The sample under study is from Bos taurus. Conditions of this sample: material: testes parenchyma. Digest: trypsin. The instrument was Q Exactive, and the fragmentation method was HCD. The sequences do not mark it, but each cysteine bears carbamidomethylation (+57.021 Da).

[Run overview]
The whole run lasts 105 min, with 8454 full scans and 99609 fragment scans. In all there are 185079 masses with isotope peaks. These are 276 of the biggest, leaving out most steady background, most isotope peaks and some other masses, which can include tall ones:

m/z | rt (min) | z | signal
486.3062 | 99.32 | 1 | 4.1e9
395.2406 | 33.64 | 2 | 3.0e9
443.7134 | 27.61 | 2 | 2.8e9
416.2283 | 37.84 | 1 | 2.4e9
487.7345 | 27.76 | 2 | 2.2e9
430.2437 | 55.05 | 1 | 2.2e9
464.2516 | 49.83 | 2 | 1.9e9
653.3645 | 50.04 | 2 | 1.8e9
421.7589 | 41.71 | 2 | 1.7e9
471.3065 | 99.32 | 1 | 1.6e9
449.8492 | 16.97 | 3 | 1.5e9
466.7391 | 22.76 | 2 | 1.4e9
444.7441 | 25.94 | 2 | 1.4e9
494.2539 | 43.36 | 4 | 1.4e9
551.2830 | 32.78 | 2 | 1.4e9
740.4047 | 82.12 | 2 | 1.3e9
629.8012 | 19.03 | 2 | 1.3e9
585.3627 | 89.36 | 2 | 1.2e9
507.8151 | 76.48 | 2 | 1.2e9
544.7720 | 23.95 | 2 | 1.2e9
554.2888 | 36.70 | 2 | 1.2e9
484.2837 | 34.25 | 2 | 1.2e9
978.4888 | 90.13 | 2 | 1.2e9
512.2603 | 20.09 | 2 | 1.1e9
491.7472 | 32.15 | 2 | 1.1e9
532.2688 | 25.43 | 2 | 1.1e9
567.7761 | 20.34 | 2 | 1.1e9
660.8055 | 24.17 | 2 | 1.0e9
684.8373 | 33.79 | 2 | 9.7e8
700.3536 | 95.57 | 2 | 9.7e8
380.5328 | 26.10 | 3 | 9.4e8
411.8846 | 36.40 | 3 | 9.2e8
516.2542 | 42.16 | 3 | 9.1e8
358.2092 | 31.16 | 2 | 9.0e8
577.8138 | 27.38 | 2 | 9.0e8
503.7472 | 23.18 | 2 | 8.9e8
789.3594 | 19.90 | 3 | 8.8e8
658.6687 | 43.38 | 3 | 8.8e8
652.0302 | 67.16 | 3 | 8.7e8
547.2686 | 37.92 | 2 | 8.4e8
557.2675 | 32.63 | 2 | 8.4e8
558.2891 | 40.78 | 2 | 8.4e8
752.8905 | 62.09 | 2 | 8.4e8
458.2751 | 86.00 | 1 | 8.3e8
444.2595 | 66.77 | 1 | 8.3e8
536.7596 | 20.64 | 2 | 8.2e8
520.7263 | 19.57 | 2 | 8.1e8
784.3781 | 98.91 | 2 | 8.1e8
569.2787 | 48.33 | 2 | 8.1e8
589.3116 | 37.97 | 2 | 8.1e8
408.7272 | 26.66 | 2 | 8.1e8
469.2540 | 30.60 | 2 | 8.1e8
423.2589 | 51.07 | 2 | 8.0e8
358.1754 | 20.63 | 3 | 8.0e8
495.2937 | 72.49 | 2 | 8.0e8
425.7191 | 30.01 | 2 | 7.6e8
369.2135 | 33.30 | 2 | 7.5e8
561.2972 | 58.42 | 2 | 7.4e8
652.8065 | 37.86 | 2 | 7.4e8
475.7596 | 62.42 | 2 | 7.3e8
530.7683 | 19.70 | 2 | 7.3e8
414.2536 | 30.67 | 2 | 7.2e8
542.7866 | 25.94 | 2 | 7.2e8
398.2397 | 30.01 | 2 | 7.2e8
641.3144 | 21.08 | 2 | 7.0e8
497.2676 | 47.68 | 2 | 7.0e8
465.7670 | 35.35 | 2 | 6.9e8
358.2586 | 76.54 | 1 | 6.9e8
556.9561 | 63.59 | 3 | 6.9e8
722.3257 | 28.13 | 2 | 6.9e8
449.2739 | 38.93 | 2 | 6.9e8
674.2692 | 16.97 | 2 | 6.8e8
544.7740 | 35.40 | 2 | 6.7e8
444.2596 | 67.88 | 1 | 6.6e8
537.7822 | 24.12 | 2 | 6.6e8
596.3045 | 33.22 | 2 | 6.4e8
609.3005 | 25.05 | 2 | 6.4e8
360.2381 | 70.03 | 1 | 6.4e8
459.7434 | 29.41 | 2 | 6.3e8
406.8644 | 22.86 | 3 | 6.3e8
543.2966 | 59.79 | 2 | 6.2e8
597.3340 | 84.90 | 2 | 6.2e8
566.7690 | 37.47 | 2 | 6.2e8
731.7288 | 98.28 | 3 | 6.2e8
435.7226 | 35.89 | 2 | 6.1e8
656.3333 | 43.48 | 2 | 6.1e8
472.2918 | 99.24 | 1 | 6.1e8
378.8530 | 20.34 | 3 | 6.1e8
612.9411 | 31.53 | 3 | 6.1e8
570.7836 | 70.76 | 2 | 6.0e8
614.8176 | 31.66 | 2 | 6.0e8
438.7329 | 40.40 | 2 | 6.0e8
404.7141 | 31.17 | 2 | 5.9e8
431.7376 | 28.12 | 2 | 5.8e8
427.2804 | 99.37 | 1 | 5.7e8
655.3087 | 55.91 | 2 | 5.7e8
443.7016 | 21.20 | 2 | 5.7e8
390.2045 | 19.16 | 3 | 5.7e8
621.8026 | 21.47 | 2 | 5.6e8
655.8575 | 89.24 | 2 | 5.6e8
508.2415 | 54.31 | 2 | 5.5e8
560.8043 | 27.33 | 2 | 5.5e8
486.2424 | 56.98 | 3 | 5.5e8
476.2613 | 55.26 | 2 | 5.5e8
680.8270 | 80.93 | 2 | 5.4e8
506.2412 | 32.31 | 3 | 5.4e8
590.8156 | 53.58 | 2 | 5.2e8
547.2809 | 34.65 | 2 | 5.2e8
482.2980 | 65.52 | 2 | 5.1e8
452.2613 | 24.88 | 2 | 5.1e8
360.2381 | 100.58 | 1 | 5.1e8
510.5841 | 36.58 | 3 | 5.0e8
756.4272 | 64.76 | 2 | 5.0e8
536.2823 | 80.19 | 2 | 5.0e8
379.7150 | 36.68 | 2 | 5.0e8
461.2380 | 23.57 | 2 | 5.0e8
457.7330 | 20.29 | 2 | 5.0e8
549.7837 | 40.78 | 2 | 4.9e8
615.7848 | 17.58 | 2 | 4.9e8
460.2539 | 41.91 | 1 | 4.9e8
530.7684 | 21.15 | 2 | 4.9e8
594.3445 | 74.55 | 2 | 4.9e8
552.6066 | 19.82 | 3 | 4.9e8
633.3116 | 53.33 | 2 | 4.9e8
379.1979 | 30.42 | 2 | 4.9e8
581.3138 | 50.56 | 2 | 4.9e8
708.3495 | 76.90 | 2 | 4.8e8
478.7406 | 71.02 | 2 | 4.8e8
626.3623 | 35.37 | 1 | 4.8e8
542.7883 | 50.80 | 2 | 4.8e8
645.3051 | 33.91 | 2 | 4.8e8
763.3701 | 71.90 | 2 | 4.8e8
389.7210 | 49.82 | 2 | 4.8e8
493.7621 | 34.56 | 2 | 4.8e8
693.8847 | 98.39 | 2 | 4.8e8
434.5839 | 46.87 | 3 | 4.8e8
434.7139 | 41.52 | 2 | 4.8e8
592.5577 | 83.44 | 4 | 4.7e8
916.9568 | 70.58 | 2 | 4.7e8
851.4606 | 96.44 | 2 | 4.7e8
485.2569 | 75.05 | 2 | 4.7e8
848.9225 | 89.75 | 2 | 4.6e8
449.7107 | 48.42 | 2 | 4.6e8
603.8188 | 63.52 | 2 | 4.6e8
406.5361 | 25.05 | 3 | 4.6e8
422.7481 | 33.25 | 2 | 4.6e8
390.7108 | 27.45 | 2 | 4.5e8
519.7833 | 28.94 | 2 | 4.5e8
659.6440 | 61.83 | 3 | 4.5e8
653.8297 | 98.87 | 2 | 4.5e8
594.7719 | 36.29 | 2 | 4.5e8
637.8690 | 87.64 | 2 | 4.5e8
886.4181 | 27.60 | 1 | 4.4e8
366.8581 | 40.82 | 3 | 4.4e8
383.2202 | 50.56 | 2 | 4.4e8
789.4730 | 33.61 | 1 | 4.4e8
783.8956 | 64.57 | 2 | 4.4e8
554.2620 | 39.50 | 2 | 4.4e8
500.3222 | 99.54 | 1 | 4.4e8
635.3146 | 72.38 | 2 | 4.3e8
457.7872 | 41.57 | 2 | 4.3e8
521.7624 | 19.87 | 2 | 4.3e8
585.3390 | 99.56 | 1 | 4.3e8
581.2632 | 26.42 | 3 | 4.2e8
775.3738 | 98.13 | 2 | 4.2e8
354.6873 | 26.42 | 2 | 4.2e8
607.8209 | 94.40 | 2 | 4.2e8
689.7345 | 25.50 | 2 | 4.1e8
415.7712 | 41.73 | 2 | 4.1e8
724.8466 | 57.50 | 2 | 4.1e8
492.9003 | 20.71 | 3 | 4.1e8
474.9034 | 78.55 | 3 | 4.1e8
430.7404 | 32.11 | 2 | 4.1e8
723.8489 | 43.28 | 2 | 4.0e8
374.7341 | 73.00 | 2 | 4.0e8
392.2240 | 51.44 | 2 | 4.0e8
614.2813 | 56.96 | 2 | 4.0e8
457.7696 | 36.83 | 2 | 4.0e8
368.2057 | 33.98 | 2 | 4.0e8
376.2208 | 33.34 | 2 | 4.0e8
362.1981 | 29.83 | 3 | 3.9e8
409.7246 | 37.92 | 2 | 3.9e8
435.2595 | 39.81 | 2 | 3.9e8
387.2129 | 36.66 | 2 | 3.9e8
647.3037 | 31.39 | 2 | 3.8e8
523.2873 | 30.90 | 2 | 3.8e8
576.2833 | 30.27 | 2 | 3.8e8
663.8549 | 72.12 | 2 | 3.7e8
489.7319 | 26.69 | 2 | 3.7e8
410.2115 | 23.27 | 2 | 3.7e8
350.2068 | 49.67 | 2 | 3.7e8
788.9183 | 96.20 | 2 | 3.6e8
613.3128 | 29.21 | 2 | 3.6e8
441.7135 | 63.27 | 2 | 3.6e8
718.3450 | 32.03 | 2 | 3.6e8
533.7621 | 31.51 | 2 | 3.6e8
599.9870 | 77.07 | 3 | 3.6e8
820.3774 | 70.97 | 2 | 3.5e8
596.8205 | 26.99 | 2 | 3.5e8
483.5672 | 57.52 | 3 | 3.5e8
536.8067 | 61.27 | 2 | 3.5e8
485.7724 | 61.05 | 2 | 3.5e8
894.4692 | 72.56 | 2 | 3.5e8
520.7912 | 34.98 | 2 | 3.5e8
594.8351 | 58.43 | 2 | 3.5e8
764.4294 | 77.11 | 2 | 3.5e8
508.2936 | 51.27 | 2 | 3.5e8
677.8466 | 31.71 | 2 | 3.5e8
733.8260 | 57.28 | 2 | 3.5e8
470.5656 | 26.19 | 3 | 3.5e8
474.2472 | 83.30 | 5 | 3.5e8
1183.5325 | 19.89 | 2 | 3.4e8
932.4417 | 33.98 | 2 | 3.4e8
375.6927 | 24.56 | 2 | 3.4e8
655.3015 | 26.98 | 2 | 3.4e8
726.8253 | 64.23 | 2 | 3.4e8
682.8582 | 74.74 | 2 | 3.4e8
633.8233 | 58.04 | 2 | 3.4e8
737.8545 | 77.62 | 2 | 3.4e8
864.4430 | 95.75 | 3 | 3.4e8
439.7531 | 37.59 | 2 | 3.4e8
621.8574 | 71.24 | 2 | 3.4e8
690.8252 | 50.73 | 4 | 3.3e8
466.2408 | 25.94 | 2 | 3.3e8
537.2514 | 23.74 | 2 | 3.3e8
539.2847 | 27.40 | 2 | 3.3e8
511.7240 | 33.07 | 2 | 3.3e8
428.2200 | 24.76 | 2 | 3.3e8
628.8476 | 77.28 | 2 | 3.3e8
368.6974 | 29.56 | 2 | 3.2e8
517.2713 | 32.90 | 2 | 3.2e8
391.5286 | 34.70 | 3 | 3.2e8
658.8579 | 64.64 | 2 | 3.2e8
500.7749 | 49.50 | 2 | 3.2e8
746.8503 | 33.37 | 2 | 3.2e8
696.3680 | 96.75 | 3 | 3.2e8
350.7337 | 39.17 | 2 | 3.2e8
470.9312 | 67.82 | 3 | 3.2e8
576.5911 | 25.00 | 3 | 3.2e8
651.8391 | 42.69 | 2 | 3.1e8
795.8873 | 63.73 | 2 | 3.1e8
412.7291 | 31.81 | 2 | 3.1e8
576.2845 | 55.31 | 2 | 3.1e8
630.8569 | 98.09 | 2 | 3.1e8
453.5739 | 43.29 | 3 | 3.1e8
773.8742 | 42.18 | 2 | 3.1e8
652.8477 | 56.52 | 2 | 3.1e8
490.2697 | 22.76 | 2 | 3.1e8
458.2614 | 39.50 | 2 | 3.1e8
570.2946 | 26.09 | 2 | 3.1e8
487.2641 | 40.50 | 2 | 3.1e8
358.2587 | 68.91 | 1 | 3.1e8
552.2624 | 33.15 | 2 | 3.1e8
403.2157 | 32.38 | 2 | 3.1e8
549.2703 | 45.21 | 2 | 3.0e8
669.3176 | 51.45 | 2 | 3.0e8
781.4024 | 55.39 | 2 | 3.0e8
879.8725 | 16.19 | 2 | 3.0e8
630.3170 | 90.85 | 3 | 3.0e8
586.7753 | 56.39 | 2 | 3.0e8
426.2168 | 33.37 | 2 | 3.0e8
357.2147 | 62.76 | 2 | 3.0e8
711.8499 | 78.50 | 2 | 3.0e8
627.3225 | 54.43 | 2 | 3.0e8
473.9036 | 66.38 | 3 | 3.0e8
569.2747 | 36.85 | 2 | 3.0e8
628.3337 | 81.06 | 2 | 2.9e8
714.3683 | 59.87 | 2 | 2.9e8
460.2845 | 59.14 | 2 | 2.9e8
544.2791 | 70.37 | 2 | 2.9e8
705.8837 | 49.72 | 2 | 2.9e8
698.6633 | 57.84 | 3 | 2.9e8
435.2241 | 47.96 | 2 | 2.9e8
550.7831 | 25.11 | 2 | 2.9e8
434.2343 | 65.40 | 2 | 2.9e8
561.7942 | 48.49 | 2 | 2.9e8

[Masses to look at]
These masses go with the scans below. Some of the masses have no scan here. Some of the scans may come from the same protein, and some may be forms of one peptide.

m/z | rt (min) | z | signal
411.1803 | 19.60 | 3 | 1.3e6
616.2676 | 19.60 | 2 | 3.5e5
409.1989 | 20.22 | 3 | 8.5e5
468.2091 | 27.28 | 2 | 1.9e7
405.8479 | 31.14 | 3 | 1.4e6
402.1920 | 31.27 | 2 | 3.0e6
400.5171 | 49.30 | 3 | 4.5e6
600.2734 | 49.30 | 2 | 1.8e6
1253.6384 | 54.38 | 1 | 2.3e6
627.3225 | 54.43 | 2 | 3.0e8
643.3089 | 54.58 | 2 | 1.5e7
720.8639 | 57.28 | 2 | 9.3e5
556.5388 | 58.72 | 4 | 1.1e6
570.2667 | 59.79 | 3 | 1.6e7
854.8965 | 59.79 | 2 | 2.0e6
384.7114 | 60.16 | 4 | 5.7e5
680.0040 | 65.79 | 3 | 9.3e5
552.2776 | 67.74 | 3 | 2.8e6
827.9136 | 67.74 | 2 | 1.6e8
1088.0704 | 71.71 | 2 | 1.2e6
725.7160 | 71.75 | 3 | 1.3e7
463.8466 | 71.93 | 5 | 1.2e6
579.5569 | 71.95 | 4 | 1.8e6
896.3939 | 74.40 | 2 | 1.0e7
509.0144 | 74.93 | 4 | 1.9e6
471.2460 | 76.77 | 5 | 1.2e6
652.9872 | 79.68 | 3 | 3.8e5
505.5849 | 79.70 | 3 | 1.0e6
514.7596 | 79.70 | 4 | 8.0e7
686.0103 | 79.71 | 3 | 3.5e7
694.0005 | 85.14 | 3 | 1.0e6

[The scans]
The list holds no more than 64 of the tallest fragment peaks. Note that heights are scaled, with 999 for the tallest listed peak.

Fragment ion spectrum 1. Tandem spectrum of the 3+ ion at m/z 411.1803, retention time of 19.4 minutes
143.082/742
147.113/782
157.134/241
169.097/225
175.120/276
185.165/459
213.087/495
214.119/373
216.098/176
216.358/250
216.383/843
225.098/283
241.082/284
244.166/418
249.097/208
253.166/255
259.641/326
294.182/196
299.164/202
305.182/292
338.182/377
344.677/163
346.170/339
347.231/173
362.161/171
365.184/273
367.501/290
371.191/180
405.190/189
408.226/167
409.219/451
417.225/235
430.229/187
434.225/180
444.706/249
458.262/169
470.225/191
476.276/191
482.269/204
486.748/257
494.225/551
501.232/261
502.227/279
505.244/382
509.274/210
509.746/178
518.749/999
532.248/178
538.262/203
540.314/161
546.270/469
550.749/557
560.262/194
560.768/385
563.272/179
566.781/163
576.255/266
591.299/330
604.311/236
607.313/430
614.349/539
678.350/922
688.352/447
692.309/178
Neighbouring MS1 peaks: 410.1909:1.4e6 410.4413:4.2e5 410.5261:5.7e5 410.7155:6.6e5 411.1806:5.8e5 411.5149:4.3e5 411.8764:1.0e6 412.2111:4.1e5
Call: MPDM(+15.99)HVNM(+15.99)PK (probable)
Matched peaks:
y1	147.113
y2	244.166
y9^3+	367.501
y6^2+	371.191
y7^2+	444.706
y8-64^2+	470.225
y8^2+	502.227
y4	505.244
y9-64^2+	518.749
y5-64	540.314
y9^2+	550.749
y5	604.311
Further peaks fit a co-eluting peptide: AAALEAM(+15.99)K (2+), giving b2 143.082, b3 214.119, y3 365.184, y4 494.225, y5 607.313, y6 678.350

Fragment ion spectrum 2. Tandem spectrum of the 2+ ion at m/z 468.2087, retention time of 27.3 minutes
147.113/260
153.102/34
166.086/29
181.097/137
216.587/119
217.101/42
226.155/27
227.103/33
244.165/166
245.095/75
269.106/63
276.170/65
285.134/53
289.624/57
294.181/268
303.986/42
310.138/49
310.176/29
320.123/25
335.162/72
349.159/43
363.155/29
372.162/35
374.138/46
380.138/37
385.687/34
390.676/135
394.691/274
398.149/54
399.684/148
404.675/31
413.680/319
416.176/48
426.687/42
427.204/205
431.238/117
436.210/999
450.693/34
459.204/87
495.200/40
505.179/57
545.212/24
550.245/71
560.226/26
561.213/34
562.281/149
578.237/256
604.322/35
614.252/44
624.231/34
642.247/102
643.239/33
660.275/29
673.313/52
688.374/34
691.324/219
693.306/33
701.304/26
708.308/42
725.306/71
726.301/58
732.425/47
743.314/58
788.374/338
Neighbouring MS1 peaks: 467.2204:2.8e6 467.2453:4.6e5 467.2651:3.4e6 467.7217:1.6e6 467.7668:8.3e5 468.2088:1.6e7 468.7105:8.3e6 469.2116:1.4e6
Call: M(+15.99)PEMHFK (secure)
Matched peaks:
y1	147.113
b2-64	181.097
a2	217.101
b2	245.095
y2-18	276.170
y2	294.181
b3-64	310.138
b3	374.138
int. EMH-18	380.138
y6-18^2+	385.687
y6^2+	394.691
int. EMH	398.149
int. MHF	416.176
y3	431.238
p-64^2+	436.210
p-18^2+	459.204
int. PEMH	495.200
b4	505.179
y4	562.281
b5-64	578.237
b5-18	624.231
y5-18	673.313
y5	691.324
b6-64	725.306
y6	788.374

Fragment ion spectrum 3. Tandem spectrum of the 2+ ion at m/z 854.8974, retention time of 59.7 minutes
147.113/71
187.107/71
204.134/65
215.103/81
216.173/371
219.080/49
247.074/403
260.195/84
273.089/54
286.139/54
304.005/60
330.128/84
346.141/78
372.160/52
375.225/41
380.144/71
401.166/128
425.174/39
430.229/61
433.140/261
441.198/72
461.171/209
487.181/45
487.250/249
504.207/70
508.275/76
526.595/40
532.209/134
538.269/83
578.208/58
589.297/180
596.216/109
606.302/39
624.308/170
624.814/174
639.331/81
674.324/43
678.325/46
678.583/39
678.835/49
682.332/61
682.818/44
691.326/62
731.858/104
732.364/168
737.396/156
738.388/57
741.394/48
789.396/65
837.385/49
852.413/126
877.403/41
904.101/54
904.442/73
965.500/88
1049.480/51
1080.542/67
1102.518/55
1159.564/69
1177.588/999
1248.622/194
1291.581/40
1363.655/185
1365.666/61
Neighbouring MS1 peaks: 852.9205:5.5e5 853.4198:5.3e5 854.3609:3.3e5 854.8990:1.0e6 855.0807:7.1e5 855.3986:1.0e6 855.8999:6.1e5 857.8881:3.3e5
Call: MDVDAPDIDIHGPEGK (secure)
Matched peaks:
y1	147.113
y2-17	187.107
y2	204.134
int. DV	215.103
a2	219.080
b2	247.074
int. VDA	286.139
int. DVD	330.128
b3	346.141
int. DVDA	401.166
y4	430.229
int. PDID	441.198
b4	461.171
y5	487.250
b5	532.209
y11^2+	589.297
y6-18	606.302
y6	624.308
y12^2+	624.814
y13^2+	682.332
y14^2+	731.858
y14^2+ iso1	732.364
y7	737.396
y8	852.413
y9	965.500
y10	1080.542
y11-18	1159.564
y11	1177.588
y12	1248.622
y13	1363.655

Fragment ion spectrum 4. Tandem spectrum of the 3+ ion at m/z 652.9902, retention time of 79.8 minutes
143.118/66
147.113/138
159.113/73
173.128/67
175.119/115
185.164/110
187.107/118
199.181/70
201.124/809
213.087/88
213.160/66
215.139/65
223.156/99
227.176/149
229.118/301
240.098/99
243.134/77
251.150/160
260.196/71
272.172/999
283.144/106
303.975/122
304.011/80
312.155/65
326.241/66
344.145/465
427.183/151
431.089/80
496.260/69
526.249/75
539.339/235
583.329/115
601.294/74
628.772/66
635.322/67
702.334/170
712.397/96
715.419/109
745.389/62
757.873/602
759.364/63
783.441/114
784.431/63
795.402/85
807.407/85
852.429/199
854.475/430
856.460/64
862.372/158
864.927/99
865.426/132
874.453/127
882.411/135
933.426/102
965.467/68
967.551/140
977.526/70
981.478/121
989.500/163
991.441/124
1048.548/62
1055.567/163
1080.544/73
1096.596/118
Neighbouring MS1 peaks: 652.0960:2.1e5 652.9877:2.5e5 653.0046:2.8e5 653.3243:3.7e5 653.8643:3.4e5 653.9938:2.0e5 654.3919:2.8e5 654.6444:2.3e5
Call: DIDVPDVDVHGPDWHLK (secure)
Matched peaks:
y1	147.113
a2	201.124
b2	229.118
y2	260.196
int. DVP	312.155
b3	344.145
int. DVPD	427.183
int. PDVDV	526.249
y4	583.329
y13^2+	757.873
y14^2+	807.407
y7	852.429
y15^2+	864.927
y15^2+ iso1	865.426
y8	989.500

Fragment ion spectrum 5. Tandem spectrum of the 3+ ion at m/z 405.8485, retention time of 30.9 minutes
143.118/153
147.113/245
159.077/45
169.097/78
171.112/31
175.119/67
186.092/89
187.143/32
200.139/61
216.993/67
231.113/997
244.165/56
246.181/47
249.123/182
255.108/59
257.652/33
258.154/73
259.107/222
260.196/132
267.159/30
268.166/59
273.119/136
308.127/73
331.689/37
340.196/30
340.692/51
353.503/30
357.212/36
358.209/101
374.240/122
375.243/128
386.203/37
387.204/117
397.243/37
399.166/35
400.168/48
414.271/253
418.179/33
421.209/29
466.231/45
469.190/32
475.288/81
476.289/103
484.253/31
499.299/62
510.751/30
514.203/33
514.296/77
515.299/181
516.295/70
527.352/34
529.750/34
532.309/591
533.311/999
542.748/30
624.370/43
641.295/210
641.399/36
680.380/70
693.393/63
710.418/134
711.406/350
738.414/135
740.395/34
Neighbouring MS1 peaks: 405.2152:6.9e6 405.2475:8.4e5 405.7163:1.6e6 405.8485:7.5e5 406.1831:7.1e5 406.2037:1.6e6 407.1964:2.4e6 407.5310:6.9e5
Call: MPDM(+15.99)HVNMPK (uncertain) / MPDMHVNM(+15.99)PK (uncertain)
The peaks do not settle the modification site.
Matched peaks, taking the likeliest candidate:
y1	147.113
y2	244.165
p-17^3+	400.168
y9-64^2+	510.751
y9^2+	542.748

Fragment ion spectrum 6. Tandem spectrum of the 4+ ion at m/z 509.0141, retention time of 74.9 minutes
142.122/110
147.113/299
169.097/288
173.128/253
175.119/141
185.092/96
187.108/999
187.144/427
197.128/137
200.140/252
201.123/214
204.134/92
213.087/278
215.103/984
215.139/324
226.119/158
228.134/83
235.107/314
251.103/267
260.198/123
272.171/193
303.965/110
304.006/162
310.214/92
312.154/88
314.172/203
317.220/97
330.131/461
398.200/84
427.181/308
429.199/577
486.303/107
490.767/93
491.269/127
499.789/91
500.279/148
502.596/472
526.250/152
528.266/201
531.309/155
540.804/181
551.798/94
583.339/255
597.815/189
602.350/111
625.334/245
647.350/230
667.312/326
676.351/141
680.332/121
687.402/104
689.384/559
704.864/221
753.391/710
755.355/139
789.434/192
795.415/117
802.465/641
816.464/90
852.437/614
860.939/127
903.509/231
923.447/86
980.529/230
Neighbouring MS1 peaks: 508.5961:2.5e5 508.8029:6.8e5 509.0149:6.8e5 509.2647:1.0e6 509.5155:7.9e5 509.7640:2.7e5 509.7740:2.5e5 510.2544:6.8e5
Call: VDVDVPDVDVKGPDWHLK (secure)
Matched peaks:
y1	147.113
int. PD-28	185.092
a2	187.108
int. VP	197.128
int. PD	213.087
b2	215.103
y2	260.198
int. DVP	312.154
b3	314.172
int. DVD	330.131
int. KGPD	398.200
int. DVPD	427.181
b4	429.199
y8^2+	490.767
y13^3+	502.596
int. PDVDV	526.250
b5	528.266
y4	583.339
y10^2+	597.815
y11^2+	647.350
y12^2+	704.864
y13^2+	753.391
y6	795.415
y7	852.437
y8	980.529
Further peaks fit a co-eluting peptide: LTLSALVDGK (2+), giving y2 204.134, b2 215.139, y6 602.350, y7 689.384, y8 802.465, y9 903.509

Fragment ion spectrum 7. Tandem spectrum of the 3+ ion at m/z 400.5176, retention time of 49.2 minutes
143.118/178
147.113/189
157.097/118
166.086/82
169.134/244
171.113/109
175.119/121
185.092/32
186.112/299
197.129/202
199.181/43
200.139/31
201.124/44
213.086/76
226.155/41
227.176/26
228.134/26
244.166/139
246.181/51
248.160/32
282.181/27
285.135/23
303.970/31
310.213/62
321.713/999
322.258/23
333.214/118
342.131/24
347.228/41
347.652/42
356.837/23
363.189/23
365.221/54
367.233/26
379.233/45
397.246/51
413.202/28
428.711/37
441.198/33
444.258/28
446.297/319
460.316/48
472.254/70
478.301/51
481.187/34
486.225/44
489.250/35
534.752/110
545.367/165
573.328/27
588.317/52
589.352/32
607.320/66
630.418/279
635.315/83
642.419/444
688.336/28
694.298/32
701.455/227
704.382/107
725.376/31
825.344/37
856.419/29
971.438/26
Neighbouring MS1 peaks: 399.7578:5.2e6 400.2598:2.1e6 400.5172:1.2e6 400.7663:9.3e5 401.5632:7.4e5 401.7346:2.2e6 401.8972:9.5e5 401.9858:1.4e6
Compared with scan 1, the neutral mass is about 31.99 Da lighter. Shared peaks include that scan's y1 and y2. Moved by the same mass, divided by the ion's charge: that scan's y7^2+ to 428.711, y8^2+ to 486.225, y9^2+ to 534.752, y9^3+ to 356.837.
Call: MPDMHVNMPK (probable)
Matched peaks:
y1	147.113
y2-18	226.155
y2	244.166
y9^3+	356.837
y6^2+	363.189
y7^2+	428.711
y8^2+	486.225
y4	489.250
y9^2+	534.752
y5	588.317
y6	725.376
b7	825.344
y7	856.419
y8	971.438
Further peaks fit a co-eluting peptide: GVPVISVK (2+), giving b2 157.097, y2 246.181, y3 333.214, y4 446.297, y5 545.367, y6 642.419

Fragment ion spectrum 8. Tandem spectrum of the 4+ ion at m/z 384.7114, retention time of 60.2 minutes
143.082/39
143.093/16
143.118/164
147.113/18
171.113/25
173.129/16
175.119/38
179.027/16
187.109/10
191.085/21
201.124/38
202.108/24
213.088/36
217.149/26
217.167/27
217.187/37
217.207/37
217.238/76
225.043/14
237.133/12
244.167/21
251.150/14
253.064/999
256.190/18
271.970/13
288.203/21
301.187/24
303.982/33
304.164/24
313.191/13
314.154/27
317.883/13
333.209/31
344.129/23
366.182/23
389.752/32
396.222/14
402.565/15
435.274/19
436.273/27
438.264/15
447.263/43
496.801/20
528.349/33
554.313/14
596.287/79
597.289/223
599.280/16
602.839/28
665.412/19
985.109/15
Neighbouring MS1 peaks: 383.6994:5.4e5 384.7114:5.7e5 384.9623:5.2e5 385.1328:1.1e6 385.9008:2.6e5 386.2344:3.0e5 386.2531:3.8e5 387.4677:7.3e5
Call: ISMPDVDLHVKGPK (secure)
Matched peaks:
y1	147.113
a2	173.129
b2	201.124
y2	244.167
y3	301.187
b3-18	314.154
y6^2+	333.209
y7^2+	389.752
y8-18^2+	438.264
y8^2+	447.263
y9^2+	496.801
y5	528.349
y10^2+	554.313
y11^2+	602.839
y6	665.412

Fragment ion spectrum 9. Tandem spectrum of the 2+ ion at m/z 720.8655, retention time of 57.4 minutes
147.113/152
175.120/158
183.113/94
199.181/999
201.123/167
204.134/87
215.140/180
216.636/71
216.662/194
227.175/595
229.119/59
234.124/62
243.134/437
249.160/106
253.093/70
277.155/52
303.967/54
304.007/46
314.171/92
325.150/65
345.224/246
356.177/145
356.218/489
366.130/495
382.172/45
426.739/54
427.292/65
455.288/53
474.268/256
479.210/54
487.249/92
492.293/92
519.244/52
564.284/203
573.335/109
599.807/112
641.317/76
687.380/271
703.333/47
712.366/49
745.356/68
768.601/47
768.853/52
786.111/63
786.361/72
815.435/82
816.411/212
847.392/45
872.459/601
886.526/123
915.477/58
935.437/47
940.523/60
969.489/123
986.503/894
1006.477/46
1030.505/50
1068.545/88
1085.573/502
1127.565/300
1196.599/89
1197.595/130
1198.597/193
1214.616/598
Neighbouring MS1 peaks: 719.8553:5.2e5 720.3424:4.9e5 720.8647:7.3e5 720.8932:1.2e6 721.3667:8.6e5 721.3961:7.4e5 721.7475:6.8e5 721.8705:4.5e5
Call: IEAPDVSLEGPEGK (secure)
Matched peaks:
y1	147.113
y2	204.134
a2	215.140
b2	243.134
b3	314.171
y5	487.249
y11^2+	564.284
y12^2+	599.807
y8	816.411
y9	915.477
y10	1030.505
y11	1127.565
y12	1198.597

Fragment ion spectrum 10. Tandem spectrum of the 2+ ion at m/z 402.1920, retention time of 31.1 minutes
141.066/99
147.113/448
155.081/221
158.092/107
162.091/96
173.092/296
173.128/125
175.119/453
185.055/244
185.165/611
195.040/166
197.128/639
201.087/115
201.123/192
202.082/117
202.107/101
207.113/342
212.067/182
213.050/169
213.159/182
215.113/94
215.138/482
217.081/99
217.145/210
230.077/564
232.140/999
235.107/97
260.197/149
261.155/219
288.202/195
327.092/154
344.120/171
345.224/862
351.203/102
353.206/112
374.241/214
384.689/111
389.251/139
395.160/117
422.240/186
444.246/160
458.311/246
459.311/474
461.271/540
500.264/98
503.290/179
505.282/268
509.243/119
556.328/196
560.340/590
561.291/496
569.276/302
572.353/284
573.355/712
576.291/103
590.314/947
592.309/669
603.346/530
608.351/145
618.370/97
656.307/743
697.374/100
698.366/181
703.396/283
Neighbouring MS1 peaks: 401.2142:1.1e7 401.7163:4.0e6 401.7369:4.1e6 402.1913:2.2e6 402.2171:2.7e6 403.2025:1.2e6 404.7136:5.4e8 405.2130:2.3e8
Call: FSM(+15.99)AGFK (probable)
Matched peaks:
y1	147.113
a2	207.113
b2	235.107
y3	351.203
y4	422.240
y5	569.276
y6-64	592.309
y6	656.307
Further peaks fit a co-eluting peptide: DNNLLGR (2+), giving y1 175.119, b2 230.077, y2 232.140, b3 344.120, y3 345.224, y4 458.311, y5 572.353

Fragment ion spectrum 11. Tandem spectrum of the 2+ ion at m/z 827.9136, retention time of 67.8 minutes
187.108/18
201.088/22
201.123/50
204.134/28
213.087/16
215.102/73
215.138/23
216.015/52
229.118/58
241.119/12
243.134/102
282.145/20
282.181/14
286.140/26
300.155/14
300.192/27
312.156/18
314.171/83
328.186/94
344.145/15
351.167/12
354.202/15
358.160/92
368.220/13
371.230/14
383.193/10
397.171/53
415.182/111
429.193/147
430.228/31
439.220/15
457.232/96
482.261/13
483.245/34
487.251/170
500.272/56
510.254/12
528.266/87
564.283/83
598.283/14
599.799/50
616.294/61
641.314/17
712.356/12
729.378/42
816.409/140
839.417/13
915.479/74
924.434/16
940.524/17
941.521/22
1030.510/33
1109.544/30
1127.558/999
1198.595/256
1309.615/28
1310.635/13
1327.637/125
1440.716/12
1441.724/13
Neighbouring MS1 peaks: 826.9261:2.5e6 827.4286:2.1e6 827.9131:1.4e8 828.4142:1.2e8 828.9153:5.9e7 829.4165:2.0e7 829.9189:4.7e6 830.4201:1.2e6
Against scan 9, this peptide measures about 214.10 Da heavier. Shared peaks include scan 9's y5, y8, y9, y10, y11, y11^2+, y12 and y12^2+. Moved by the same mass: scan 9's b2 to 457.232 (b4 here), b3 to 528.266 (b5 here).
Call: VDIEAPDVSLEGPEGK (secure)
Matched peaks:
a2	187.108
int. EA	201.088
int. SL	201.123
y2	204.134
int. PD	213.087
b2	215.102
int. IE-28	215.138
int. DI	229.118
int. IE	243.134
int. LEG-18	282.145
int. LEG	300.155
a3	300.192
int. PDV	312.156
int. IEA	314.171
b3	328.186
int. DIE	358.160
int. APDV	383.193
y4	430.228
b4-18	439.220
b4	457.232
y5	487.251
a5	500.272
b5-18	510.254
b5	528.266
y11^2+	564.283
y6-18	598.283
y12^2+	599.799
y6	616.294
int. PDVSLE	641.314
y7-17	712.356
y7	729.378
y8	816.409
b8	839.417
y9	915.479
y10	1030.510
y11-18	1109.544
y11	1127.558
y12	1198.595
y13-18	1309.615
y13	1327.637
y14	1440.716
y14 iso1	1441.724

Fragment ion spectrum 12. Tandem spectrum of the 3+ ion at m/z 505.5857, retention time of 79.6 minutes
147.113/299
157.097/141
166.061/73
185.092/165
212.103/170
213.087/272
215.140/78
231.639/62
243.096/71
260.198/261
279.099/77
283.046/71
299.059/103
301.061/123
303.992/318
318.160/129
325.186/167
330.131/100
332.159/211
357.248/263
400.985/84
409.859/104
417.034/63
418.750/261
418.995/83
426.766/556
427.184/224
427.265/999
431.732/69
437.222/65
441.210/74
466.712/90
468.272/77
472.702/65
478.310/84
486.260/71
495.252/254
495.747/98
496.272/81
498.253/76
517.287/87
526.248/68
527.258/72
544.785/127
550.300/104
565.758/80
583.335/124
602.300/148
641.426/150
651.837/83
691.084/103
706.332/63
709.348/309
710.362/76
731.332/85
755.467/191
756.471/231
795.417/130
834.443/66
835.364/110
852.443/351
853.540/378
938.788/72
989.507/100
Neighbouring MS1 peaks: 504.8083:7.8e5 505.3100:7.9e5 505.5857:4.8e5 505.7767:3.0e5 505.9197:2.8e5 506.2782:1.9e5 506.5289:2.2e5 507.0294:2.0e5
Relative to scan 4, this peptide measures about 442.21 Da lighter. The two peak together, so the shorter may have broken off the longer in the ion source. Shared peaks include scan 4's y1, y2, y4, y7 and y8.
Call: PDVDVHGPDWHLK (secure)
Matched peaks:
y1	147.113
a2	185.092
b2	213.087
y2	260.198
int. DVD	330.131
b6^2+	332.159
b4	427.184
b9^2+	466.712
y8^2+	495.252
a5	498.253
b5	526.248
y9^2+	544.785
y4	583.335
y10^2+	602.300
y11^2+	651.837
y12^2+	709.348
y6	795.417
y7	852.443
y8	989.507

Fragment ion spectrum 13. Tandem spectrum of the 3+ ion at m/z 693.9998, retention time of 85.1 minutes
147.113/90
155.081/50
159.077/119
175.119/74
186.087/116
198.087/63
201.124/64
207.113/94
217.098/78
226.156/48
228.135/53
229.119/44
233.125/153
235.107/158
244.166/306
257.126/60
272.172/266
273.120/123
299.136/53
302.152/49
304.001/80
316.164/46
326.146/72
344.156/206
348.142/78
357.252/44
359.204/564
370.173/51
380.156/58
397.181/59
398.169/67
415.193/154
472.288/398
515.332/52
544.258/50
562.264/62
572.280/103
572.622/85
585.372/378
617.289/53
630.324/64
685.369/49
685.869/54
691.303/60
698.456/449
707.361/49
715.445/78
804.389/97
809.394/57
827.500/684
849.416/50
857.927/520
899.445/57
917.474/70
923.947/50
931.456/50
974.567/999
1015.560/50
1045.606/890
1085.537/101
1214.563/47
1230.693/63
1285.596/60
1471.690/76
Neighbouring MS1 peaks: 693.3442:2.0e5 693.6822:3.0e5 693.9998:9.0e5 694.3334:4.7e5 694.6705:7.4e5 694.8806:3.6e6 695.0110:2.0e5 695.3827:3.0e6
Call: FSMPGFKAEGPDMDVNLPK (secure)
Matched peaks:
y1	147.113
a2	207.113
b2-18	217.098
y2-18	226.156
b2	235.107
y2	244.166
b3-18	348.142
y3	357.252
y13^2+	707.361
y15^2+	809.394
y16-17^2+	849.416
y16^2+	857.927
y8	931.456
y10	1085.537
y11	1214.563
y12	1285.596
Further peaks fit a co-eluting peptide: ASGQAFELILSPR (2+), giving b2 159.077, y1 175.119, y2 272.172, b4 344.156, y3 359.204, b5 415.193, y4 472.288, b6 562.264, y5 585.372, b7 691.303, y6 698.456, b8 804.389, y7 827.500, b9 917.474, y8 974.567, y9 1045.606

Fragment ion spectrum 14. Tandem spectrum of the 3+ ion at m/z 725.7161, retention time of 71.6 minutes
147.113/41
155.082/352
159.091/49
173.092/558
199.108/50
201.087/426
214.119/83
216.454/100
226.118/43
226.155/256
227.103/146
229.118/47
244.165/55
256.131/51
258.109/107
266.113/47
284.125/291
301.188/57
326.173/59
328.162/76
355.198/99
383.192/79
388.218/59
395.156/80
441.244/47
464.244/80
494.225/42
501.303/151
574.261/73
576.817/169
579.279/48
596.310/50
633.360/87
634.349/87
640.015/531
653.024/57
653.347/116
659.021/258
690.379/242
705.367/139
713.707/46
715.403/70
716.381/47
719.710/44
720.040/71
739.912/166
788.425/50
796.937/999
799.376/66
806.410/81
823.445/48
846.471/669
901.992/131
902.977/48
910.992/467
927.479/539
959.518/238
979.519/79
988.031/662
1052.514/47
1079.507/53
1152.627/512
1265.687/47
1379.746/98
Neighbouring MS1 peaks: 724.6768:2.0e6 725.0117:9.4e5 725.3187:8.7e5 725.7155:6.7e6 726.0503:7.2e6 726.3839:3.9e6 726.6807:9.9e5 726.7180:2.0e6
Call: AEGPEVNVNLPKPDVDISGPK (secure)
Matched peaks:
y1	147.113
int. GP	155.082
a2	173.092
int. PE-28	199.108
b2	201.087
int. VN	214.119
y2-18	226.155
int. PE	227.103
int. EV	229.118
y2	244.165
b3	258.109
int. EGP-18	266.113
int. EGP	284.125
y3	301.188
int. PEV	326.173
int. NVN	328.162
int. ISGP	355.198
int. GPEV	383.192
y4	388.218
int. NVNL	441.244
y9^2+	464.244
y5	501.303
y11^2+	576.817
y12^2+	633.360
y18^3+	640.015
y19^3+	659.021
y13^2+	690.379
y7	715.403
p-18^3+	719.710
p-17^3+	720.040
y14^2+	739.912
y15-17^2+	788.425
y15^2+	796.937
y16^2+	846.471
y17-18^2+	901.992
y17^2+	910.992
y9	927.479
y18^2+	959.518
y19-17^2+	979.519
y19^2+	988.031
y11	1152.627
y13	1379.746

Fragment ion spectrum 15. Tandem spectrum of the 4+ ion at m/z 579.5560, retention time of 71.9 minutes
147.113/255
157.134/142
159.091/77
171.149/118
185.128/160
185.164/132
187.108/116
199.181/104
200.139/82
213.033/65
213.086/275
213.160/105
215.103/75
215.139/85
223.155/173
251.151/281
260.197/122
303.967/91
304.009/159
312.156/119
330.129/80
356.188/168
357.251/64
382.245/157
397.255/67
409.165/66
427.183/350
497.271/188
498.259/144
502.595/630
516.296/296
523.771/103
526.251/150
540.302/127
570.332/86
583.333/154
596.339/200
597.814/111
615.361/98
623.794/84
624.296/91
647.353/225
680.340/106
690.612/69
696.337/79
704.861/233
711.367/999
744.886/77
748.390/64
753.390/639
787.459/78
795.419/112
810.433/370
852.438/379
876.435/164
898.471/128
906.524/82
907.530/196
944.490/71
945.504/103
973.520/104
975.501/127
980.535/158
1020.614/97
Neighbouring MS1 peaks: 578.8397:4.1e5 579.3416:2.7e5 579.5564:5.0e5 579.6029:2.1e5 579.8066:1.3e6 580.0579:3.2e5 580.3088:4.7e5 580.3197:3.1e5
Relative to scan 6, this peptide measures about 282.17 Da heavier. Shared peaks include scan 6's y6, y7, y8, y10^2+, y11^2+, y12^2+, y13^2+ and y13^3+. Shifted by that mass: scan 6's b2 to 497.271 (b5 here), b3 to 596.339 (b6 here), b4 to 711.367 (b7 here), b5 to 810.433 (b8 here).
Call: GPKVDVDVPDVDVKGPDWHLK (secure)
Matched peaks:
y1	147.113
imm. W	159.091
int. VD-28	187.108
int. PD	213.086
int. VD	215.103
int. HL-28	223.155
int. HL	251.151
y2	260.197
int. DVP	312.156
int. DVD	330.129
b7^2+	356.188
b4	382.245
y3	397.255
int. DVPD	427.183
b5	497.271
y13^3+	502.595
int. PDVDV	526.251
y9^2+	540.302
y4	583.333
b6	596.339
y10^2+	597.814
y11^2+	647.353
y12^2+	704.861
b7	711.367
y13^2+	753.390
y6	795.419
b8	810.433
y7	852.438
y8	980.535

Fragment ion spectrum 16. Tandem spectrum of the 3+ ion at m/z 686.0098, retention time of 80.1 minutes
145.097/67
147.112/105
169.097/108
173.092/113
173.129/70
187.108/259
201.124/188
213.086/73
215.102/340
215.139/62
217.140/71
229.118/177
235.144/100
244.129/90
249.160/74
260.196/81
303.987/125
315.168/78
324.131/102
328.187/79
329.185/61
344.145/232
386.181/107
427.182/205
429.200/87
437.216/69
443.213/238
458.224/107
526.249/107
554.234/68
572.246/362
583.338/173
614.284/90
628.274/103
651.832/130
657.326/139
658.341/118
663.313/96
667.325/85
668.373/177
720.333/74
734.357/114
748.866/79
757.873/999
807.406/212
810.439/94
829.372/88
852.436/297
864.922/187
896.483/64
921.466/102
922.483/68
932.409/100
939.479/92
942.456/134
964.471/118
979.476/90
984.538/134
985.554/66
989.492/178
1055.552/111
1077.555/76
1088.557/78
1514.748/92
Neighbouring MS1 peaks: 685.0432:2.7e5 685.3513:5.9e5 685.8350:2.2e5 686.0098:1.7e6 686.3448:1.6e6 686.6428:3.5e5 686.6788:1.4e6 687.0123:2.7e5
Against scan 4, this peptide measures about 99.06 Da heavier. Recurring here: scan 4's y1, y2, y4, y7, y8, y13^2+, y14^2+ and y15^2+. Moved by the same mass: that scan's b3 to 443.213 (b4 here).
Call: VDIDVPDVDVHGPDWHLK (secure)
Matched peaks:
y1	147.112
a2	187.108
int. DI-28	201.124
int. PD	213.086
b2	215.102
int. DI	229.118
y2	260.196
b3	328.187
int. DID	344.145
int. DVPD	427.182
int. DVDV	429.200
b4	443.213
int. PDVDV	526.249
y4	583.338
y11^2+	651.832
int. PDVDVH	663.313
y13-18^2+	748.866
y13^2+	757.873
y14^2+	807.406
y7	852.436
y15^2+	864.922
y16^2+	921.466
y8	989.492
y9	1088.557
y13	1514.748

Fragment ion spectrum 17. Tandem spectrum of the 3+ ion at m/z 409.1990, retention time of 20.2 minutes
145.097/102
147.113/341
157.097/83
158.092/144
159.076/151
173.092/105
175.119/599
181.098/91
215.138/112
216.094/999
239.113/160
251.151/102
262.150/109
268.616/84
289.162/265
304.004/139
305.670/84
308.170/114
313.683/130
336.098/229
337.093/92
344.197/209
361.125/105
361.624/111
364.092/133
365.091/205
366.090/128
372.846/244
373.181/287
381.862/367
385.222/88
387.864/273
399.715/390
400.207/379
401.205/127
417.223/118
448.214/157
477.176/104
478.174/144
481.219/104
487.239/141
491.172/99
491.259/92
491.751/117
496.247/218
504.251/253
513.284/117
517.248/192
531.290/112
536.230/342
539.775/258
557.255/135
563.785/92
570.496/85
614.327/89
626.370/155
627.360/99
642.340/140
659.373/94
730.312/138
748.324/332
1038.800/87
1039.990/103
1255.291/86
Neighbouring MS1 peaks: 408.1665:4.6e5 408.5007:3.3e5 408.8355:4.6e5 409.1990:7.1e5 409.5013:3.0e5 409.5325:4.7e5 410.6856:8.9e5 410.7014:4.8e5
Call: M(+15.99)PSMHIQTHK (probable)
Matched peaks:
y1	147.113
b2-64	181.098
y5^2+	313.683
y3	385.222
y8^2+	491.259
y4-17	496.247
y4	513.284
b5-64	536.230
y9^2+	539.775
y5	626.370

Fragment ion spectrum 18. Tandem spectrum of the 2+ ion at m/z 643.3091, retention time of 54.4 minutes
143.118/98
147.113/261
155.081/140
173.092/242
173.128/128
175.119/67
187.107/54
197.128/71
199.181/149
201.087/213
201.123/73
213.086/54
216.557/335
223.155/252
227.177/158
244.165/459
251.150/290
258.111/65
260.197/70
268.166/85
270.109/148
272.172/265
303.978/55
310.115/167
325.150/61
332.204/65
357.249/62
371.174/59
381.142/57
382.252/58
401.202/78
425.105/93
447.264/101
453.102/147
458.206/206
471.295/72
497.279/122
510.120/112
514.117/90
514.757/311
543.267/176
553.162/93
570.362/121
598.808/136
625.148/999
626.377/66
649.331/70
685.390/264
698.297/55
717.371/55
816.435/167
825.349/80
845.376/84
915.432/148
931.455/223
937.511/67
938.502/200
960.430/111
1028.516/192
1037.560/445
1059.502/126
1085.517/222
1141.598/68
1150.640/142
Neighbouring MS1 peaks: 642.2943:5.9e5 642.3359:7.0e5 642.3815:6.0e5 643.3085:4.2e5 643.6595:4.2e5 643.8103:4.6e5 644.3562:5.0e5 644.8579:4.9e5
Relative to scan 13, this peptide measures about 794.37 Da lighter. Recurring here: scan 13's y1, y2, y3, y8 and y10.
Call: AEGPDMDVNLPK (secure)
Matched peaks:
y1	147.113
a2	173.092
b2	201.087
y2	244.165
b3	258.111
int. GPD	270.109
y3	357.249
y4	471.295
y9^2+	514.757
y10^2+	543.267
y5	570.362
y6	685.390
y7	816.435
y8	931.455
y9	1028.516
y10	1085.517

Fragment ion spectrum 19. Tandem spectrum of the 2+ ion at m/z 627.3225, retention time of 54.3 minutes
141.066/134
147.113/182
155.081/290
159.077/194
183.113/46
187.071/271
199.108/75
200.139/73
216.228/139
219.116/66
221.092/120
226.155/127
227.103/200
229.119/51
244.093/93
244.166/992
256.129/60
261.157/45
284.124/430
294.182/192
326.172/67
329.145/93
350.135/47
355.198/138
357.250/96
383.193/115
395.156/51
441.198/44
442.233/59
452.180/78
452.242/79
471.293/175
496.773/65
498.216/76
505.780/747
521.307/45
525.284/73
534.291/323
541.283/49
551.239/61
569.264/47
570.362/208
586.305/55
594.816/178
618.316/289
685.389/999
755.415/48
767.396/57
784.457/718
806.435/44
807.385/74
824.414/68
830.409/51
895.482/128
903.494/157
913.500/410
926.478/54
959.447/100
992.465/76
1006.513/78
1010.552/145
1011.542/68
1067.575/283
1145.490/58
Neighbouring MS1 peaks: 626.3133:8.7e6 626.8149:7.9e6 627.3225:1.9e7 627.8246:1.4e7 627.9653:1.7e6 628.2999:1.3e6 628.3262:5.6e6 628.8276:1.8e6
Call: GEGPEVDVNLPK (secure)
Matched peaks:
y1	147.113
int. GP	155.081
a2	159.077
b2	187.071
int. PE-28	199.108
y2-18	226.155
int. PE	227.103
int. EV	229.119
b3	244.093
y2	244.166
int. EGP	284.124
int. PEV	326.172
int. DVN	329.145
y3	357.250
int. GPEV	383.193
int. PEVD	441.198
int. DVNL	442.233
b5-18	452.180
y4	471.293
y9-18^2+	496.773
y9^2+	505.780
y10-18^2+	525.284
y10^2+	534.291
y5	570.362
p-18^2+	618.316
y6	685.389
y7	784.457
y8-18	895.482
y8	913.500
b10-18	992.465
y9	1010.552
y10	1067.575

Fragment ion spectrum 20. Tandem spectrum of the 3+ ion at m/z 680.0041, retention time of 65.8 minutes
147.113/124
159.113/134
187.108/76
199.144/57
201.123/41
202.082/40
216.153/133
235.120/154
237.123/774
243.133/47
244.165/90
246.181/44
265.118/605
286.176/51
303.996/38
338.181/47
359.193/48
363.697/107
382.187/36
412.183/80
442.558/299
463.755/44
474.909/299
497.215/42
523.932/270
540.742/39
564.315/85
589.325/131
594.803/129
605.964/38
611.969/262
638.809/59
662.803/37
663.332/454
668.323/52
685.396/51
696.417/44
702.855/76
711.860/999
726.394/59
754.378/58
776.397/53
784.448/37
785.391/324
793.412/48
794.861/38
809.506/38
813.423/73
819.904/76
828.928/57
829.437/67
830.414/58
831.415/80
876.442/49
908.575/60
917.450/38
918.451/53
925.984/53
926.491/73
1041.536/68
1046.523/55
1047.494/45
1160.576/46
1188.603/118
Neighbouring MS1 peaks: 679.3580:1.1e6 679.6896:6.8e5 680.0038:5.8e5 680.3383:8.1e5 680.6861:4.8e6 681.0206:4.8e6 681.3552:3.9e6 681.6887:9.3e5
Against scan 19, this peptide measures about 784.36 Da heavier. The peaks in common include scan 19's y1, y2, y6 and y7.
Call: FSM(+15.99)AGFKGEGPEVDVNLPK (probable)
Matched peaks:
y1	147.113
y2	244.165
y6	685.396
y7	784.448
y15^2+	793.412
y16^2+	828.928
y16^2+ iso1	829.437

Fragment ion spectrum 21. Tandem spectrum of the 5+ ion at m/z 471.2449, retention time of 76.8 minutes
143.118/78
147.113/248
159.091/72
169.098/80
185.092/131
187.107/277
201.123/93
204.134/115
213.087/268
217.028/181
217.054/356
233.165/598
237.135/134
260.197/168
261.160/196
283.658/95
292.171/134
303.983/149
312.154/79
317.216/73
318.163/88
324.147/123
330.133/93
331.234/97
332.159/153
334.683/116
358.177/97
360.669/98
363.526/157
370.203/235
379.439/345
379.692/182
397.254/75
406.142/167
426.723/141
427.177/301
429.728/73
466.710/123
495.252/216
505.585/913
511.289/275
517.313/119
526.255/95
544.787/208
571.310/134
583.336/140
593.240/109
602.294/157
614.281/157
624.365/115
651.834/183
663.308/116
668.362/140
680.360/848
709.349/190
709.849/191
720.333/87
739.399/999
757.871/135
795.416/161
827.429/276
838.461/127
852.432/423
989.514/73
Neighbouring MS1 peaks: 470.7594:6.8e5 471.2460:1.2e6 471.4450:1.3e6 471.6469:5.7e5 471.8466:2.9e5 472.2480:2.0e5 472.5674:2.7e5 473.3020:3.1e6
Compared with scan 16, this peptide measures about 296.18 Da heavier. Shared peaks include scan 16's y1, y2, y4, y7, y11^2+ and y13^2+. Moved by the same mass: scan 16's b2 to 511.289 (b5 here), b3 to 624.365 (b6 here), b4 to 739.399 (b7 here).
Call: APKVDIDVPDVDVHGPDWHLK (secure)
Matched peaks:
y1	147.113
imm. W	159.091
b2	169.098
int. PD-28	185.092
int. PD	213.087
int. VH	237.135
y2	260.197
y4-17^2+	283.658
y4^2+	292.171
int. DVP	312.154
int. WH	324.147
y9^3+	363.526
b7^2+	370.203
y3	397.254
y7^2+	426.723
y8^2+	495.252
y13^3+	505.585
b5	511.289
int. PDVDV	526.255
y9^2+	544.787
y4	583.336
y10^2+	602.294
b6	624.365
y11^2+	651.834
int. PDVDVH	663.308
int. PKVDID	668.362
y5-18	680.360
y12^2+	709.349
y12^2+ iso1	709.849
b7	739.399
y13^2+	757.871
y6	795.416
b8	838.461
y7	852.432

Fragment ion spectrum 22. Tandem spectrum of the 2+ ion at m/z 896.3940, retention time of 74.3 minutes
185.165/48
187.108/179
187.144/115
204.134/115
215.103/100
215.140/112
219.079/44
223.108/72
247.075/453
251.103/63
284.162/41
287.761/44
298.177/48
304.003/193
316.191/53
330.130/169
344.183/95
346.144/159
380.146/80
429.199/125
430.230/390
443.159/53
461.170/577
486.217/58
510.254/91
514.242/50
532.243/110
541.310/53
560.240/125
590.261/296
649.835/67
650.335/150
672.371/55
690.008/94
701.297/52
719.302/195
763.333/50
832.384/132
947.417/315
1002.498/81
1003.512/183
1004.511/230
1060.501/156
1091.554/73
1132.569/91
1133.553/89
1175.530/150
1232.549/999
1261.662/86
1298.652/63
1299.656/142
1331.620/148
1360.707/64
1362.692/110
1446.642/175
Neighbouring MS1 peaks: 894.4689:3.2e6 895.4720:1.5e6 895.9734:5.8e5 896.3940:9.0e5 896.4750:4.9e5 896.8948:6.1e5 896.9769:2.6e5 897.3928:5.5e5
Call: MDVDVGDIDIECPEGK (secure)
Matched peaks:
y2-17	187.108
y2	204.134
int. DV	215.103
a2	219.079
b2	247.075
int. DVD	330.130
b3	346.144
int. DVDV	429.199
y4	430.230
b4-18	443.159
b4	461.170
a5	532.243
b5	560.240
y5	590.261
y6-18	701.297
y6	719.302
y7	832.384
y8	947.417
y9	1060.501
y10	1175.530
y11	1232.549
y12	1331.620
y13	1446.642

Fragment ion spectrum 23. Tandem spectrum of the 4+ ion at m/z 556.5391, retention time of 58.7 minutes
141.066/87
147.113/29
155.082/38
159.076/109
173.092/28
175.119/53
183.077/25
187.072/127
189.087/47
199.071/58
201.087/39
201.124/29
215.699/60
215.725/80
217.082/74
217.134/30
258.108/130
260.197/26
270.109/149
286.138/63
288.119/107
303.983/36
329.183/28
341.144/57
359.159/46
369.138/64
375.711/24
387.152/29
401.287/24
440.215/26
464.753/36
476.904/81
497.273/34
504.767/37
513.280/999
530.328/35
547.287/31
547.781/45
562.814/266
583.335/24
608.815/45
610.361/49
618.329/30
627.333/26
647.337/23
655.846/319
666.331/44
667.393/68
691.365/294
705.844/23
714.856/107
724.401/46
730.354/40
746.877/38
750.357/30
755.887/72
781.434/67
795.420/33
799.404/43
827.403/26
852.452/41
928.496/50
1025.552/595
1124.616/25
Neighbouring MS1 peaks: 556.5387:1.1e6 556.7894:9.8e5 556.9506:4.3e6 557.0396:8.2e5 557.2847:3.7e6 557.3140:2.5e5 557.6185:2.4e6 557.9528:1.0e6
Call: GPKVDINAPDAGVHGPDWHLK (probable)
Matched peaks:
y1	147.113
b2	155.082
y2	260.197
b5	497.273
y4	583.335
y11^2+	608.815
b6	610.361
y12^2+	666.331
y13-18^2+	705.844
b7	724.401
y6	795.420

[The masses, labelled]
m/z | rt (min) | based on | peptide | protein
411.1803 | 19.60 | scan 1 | MPDM(+15.99)HVNM(+15.99)PK | AHNAK
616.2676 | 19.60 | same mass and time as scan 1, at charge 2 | MPDM(+15.99)HVNM(+15.99)PK | AHNAK
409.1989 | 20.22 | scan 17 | M(+15.99)PSMHIQTHK | AHNAK
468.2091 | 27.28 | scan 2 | M(+15.99)PEMHFK | AHNAK
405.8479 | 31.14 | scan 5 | MPDM(+15.99)HVNMPK (site uncertain) | AHNAK
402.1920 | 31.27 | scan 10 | FSM(+15.99)AGFK | AHNAK
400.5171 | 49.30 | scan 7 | MPDMHVNMPK | AHNAK
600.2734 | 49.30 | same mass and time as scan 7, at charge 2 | MPDMHVNMPK | AHNAK
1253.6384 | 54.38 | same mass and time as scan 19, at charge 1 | GEGPEVDVNLPK | AHNAK
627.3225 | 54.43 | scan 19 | GEGPEVDVNLPK | AHNAK
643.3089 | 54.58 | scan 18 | AEGPDMDVNLPK | AHNAK
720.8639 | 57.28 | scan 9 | IEAPDVSLEGPEGK | AHNAK
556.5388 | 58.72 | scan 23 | GPKVDINAPDAGVHGPDWHLK | AHNAK
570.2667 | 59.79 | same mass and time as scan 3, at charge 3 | MDVDAPDIDIHGPEGK | AHNAK
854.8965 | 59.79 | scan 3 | MDVDAPDIDIHGPEGK | AHNAK
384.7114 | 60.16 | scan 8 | ISMPDVDLHVKGPK | AHNAK
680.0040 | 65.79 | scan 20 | FSM(+15.99)AGFKGEGPEVDVNLPK | AHNAK
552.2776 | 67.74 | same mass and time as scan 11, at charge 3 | VDIEAPDVSLEGPEGK | AHNAK
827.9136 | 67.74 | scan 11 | VDIEAPDVSLEGPEGK | AHNAK
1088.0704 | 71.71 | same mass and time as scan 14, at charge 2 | AEGPEVNVNLPKPDVDISGPK | AHNAK
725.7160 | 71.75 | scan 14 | AEGPEVNVNLPKPDVDISGPK | AHNAK
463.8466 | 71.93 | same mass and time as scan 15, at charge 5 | GPKVDVDVPDVDVKGPDWHLK | AHNAK
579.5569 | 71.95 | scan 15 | GPKVDVDVPDVDVKGPDWHLK | AHNAK
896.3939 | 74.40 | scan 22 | MDVDVGDIDIECPEGK | AHNAK
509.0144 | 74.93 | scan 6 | VDVDVPDVDVKGPDWHLK | AHNAK
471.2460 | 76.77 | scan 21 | APKVDIDVPDVDVHGPDWHLK | AHNAK
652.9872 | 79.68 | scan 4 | DIDVPDVDVHGPDWHLK | AHNAK
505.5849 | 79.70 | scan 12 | PDVDVHGPDWHLK | AHNAK
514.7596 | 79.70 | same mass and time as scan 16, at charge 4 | VDIDVPDVDVHGPDWHLK | AHNAK
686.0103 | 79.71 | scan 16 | VDIDVPDVDVHGPDWHLK | AHNAK
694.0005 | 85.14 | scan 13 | FSMPGFKAEGPDMDVNLPK | AHNAK

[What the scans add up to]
- Scans 1, 2, 3, 4, 5, 6, 7, 8, 9, 10, 11, 12, 13, 14, 15, 16, 17, 18, 19, 20, 21, 22 and 23: 21 peptides of AHNAK nucleoprotein (AHNAK, A0A3Q1NE82). These scans cover residues 766-786, 866-878, 887-905, 948-961, 1164-1179, 1187-1193, 1235-1255, 1747-1767, 1827-1836, 1878-1893, 2570-2588, 2925-2945, 3056-3071 and 3079-3088 of its 5640 residues.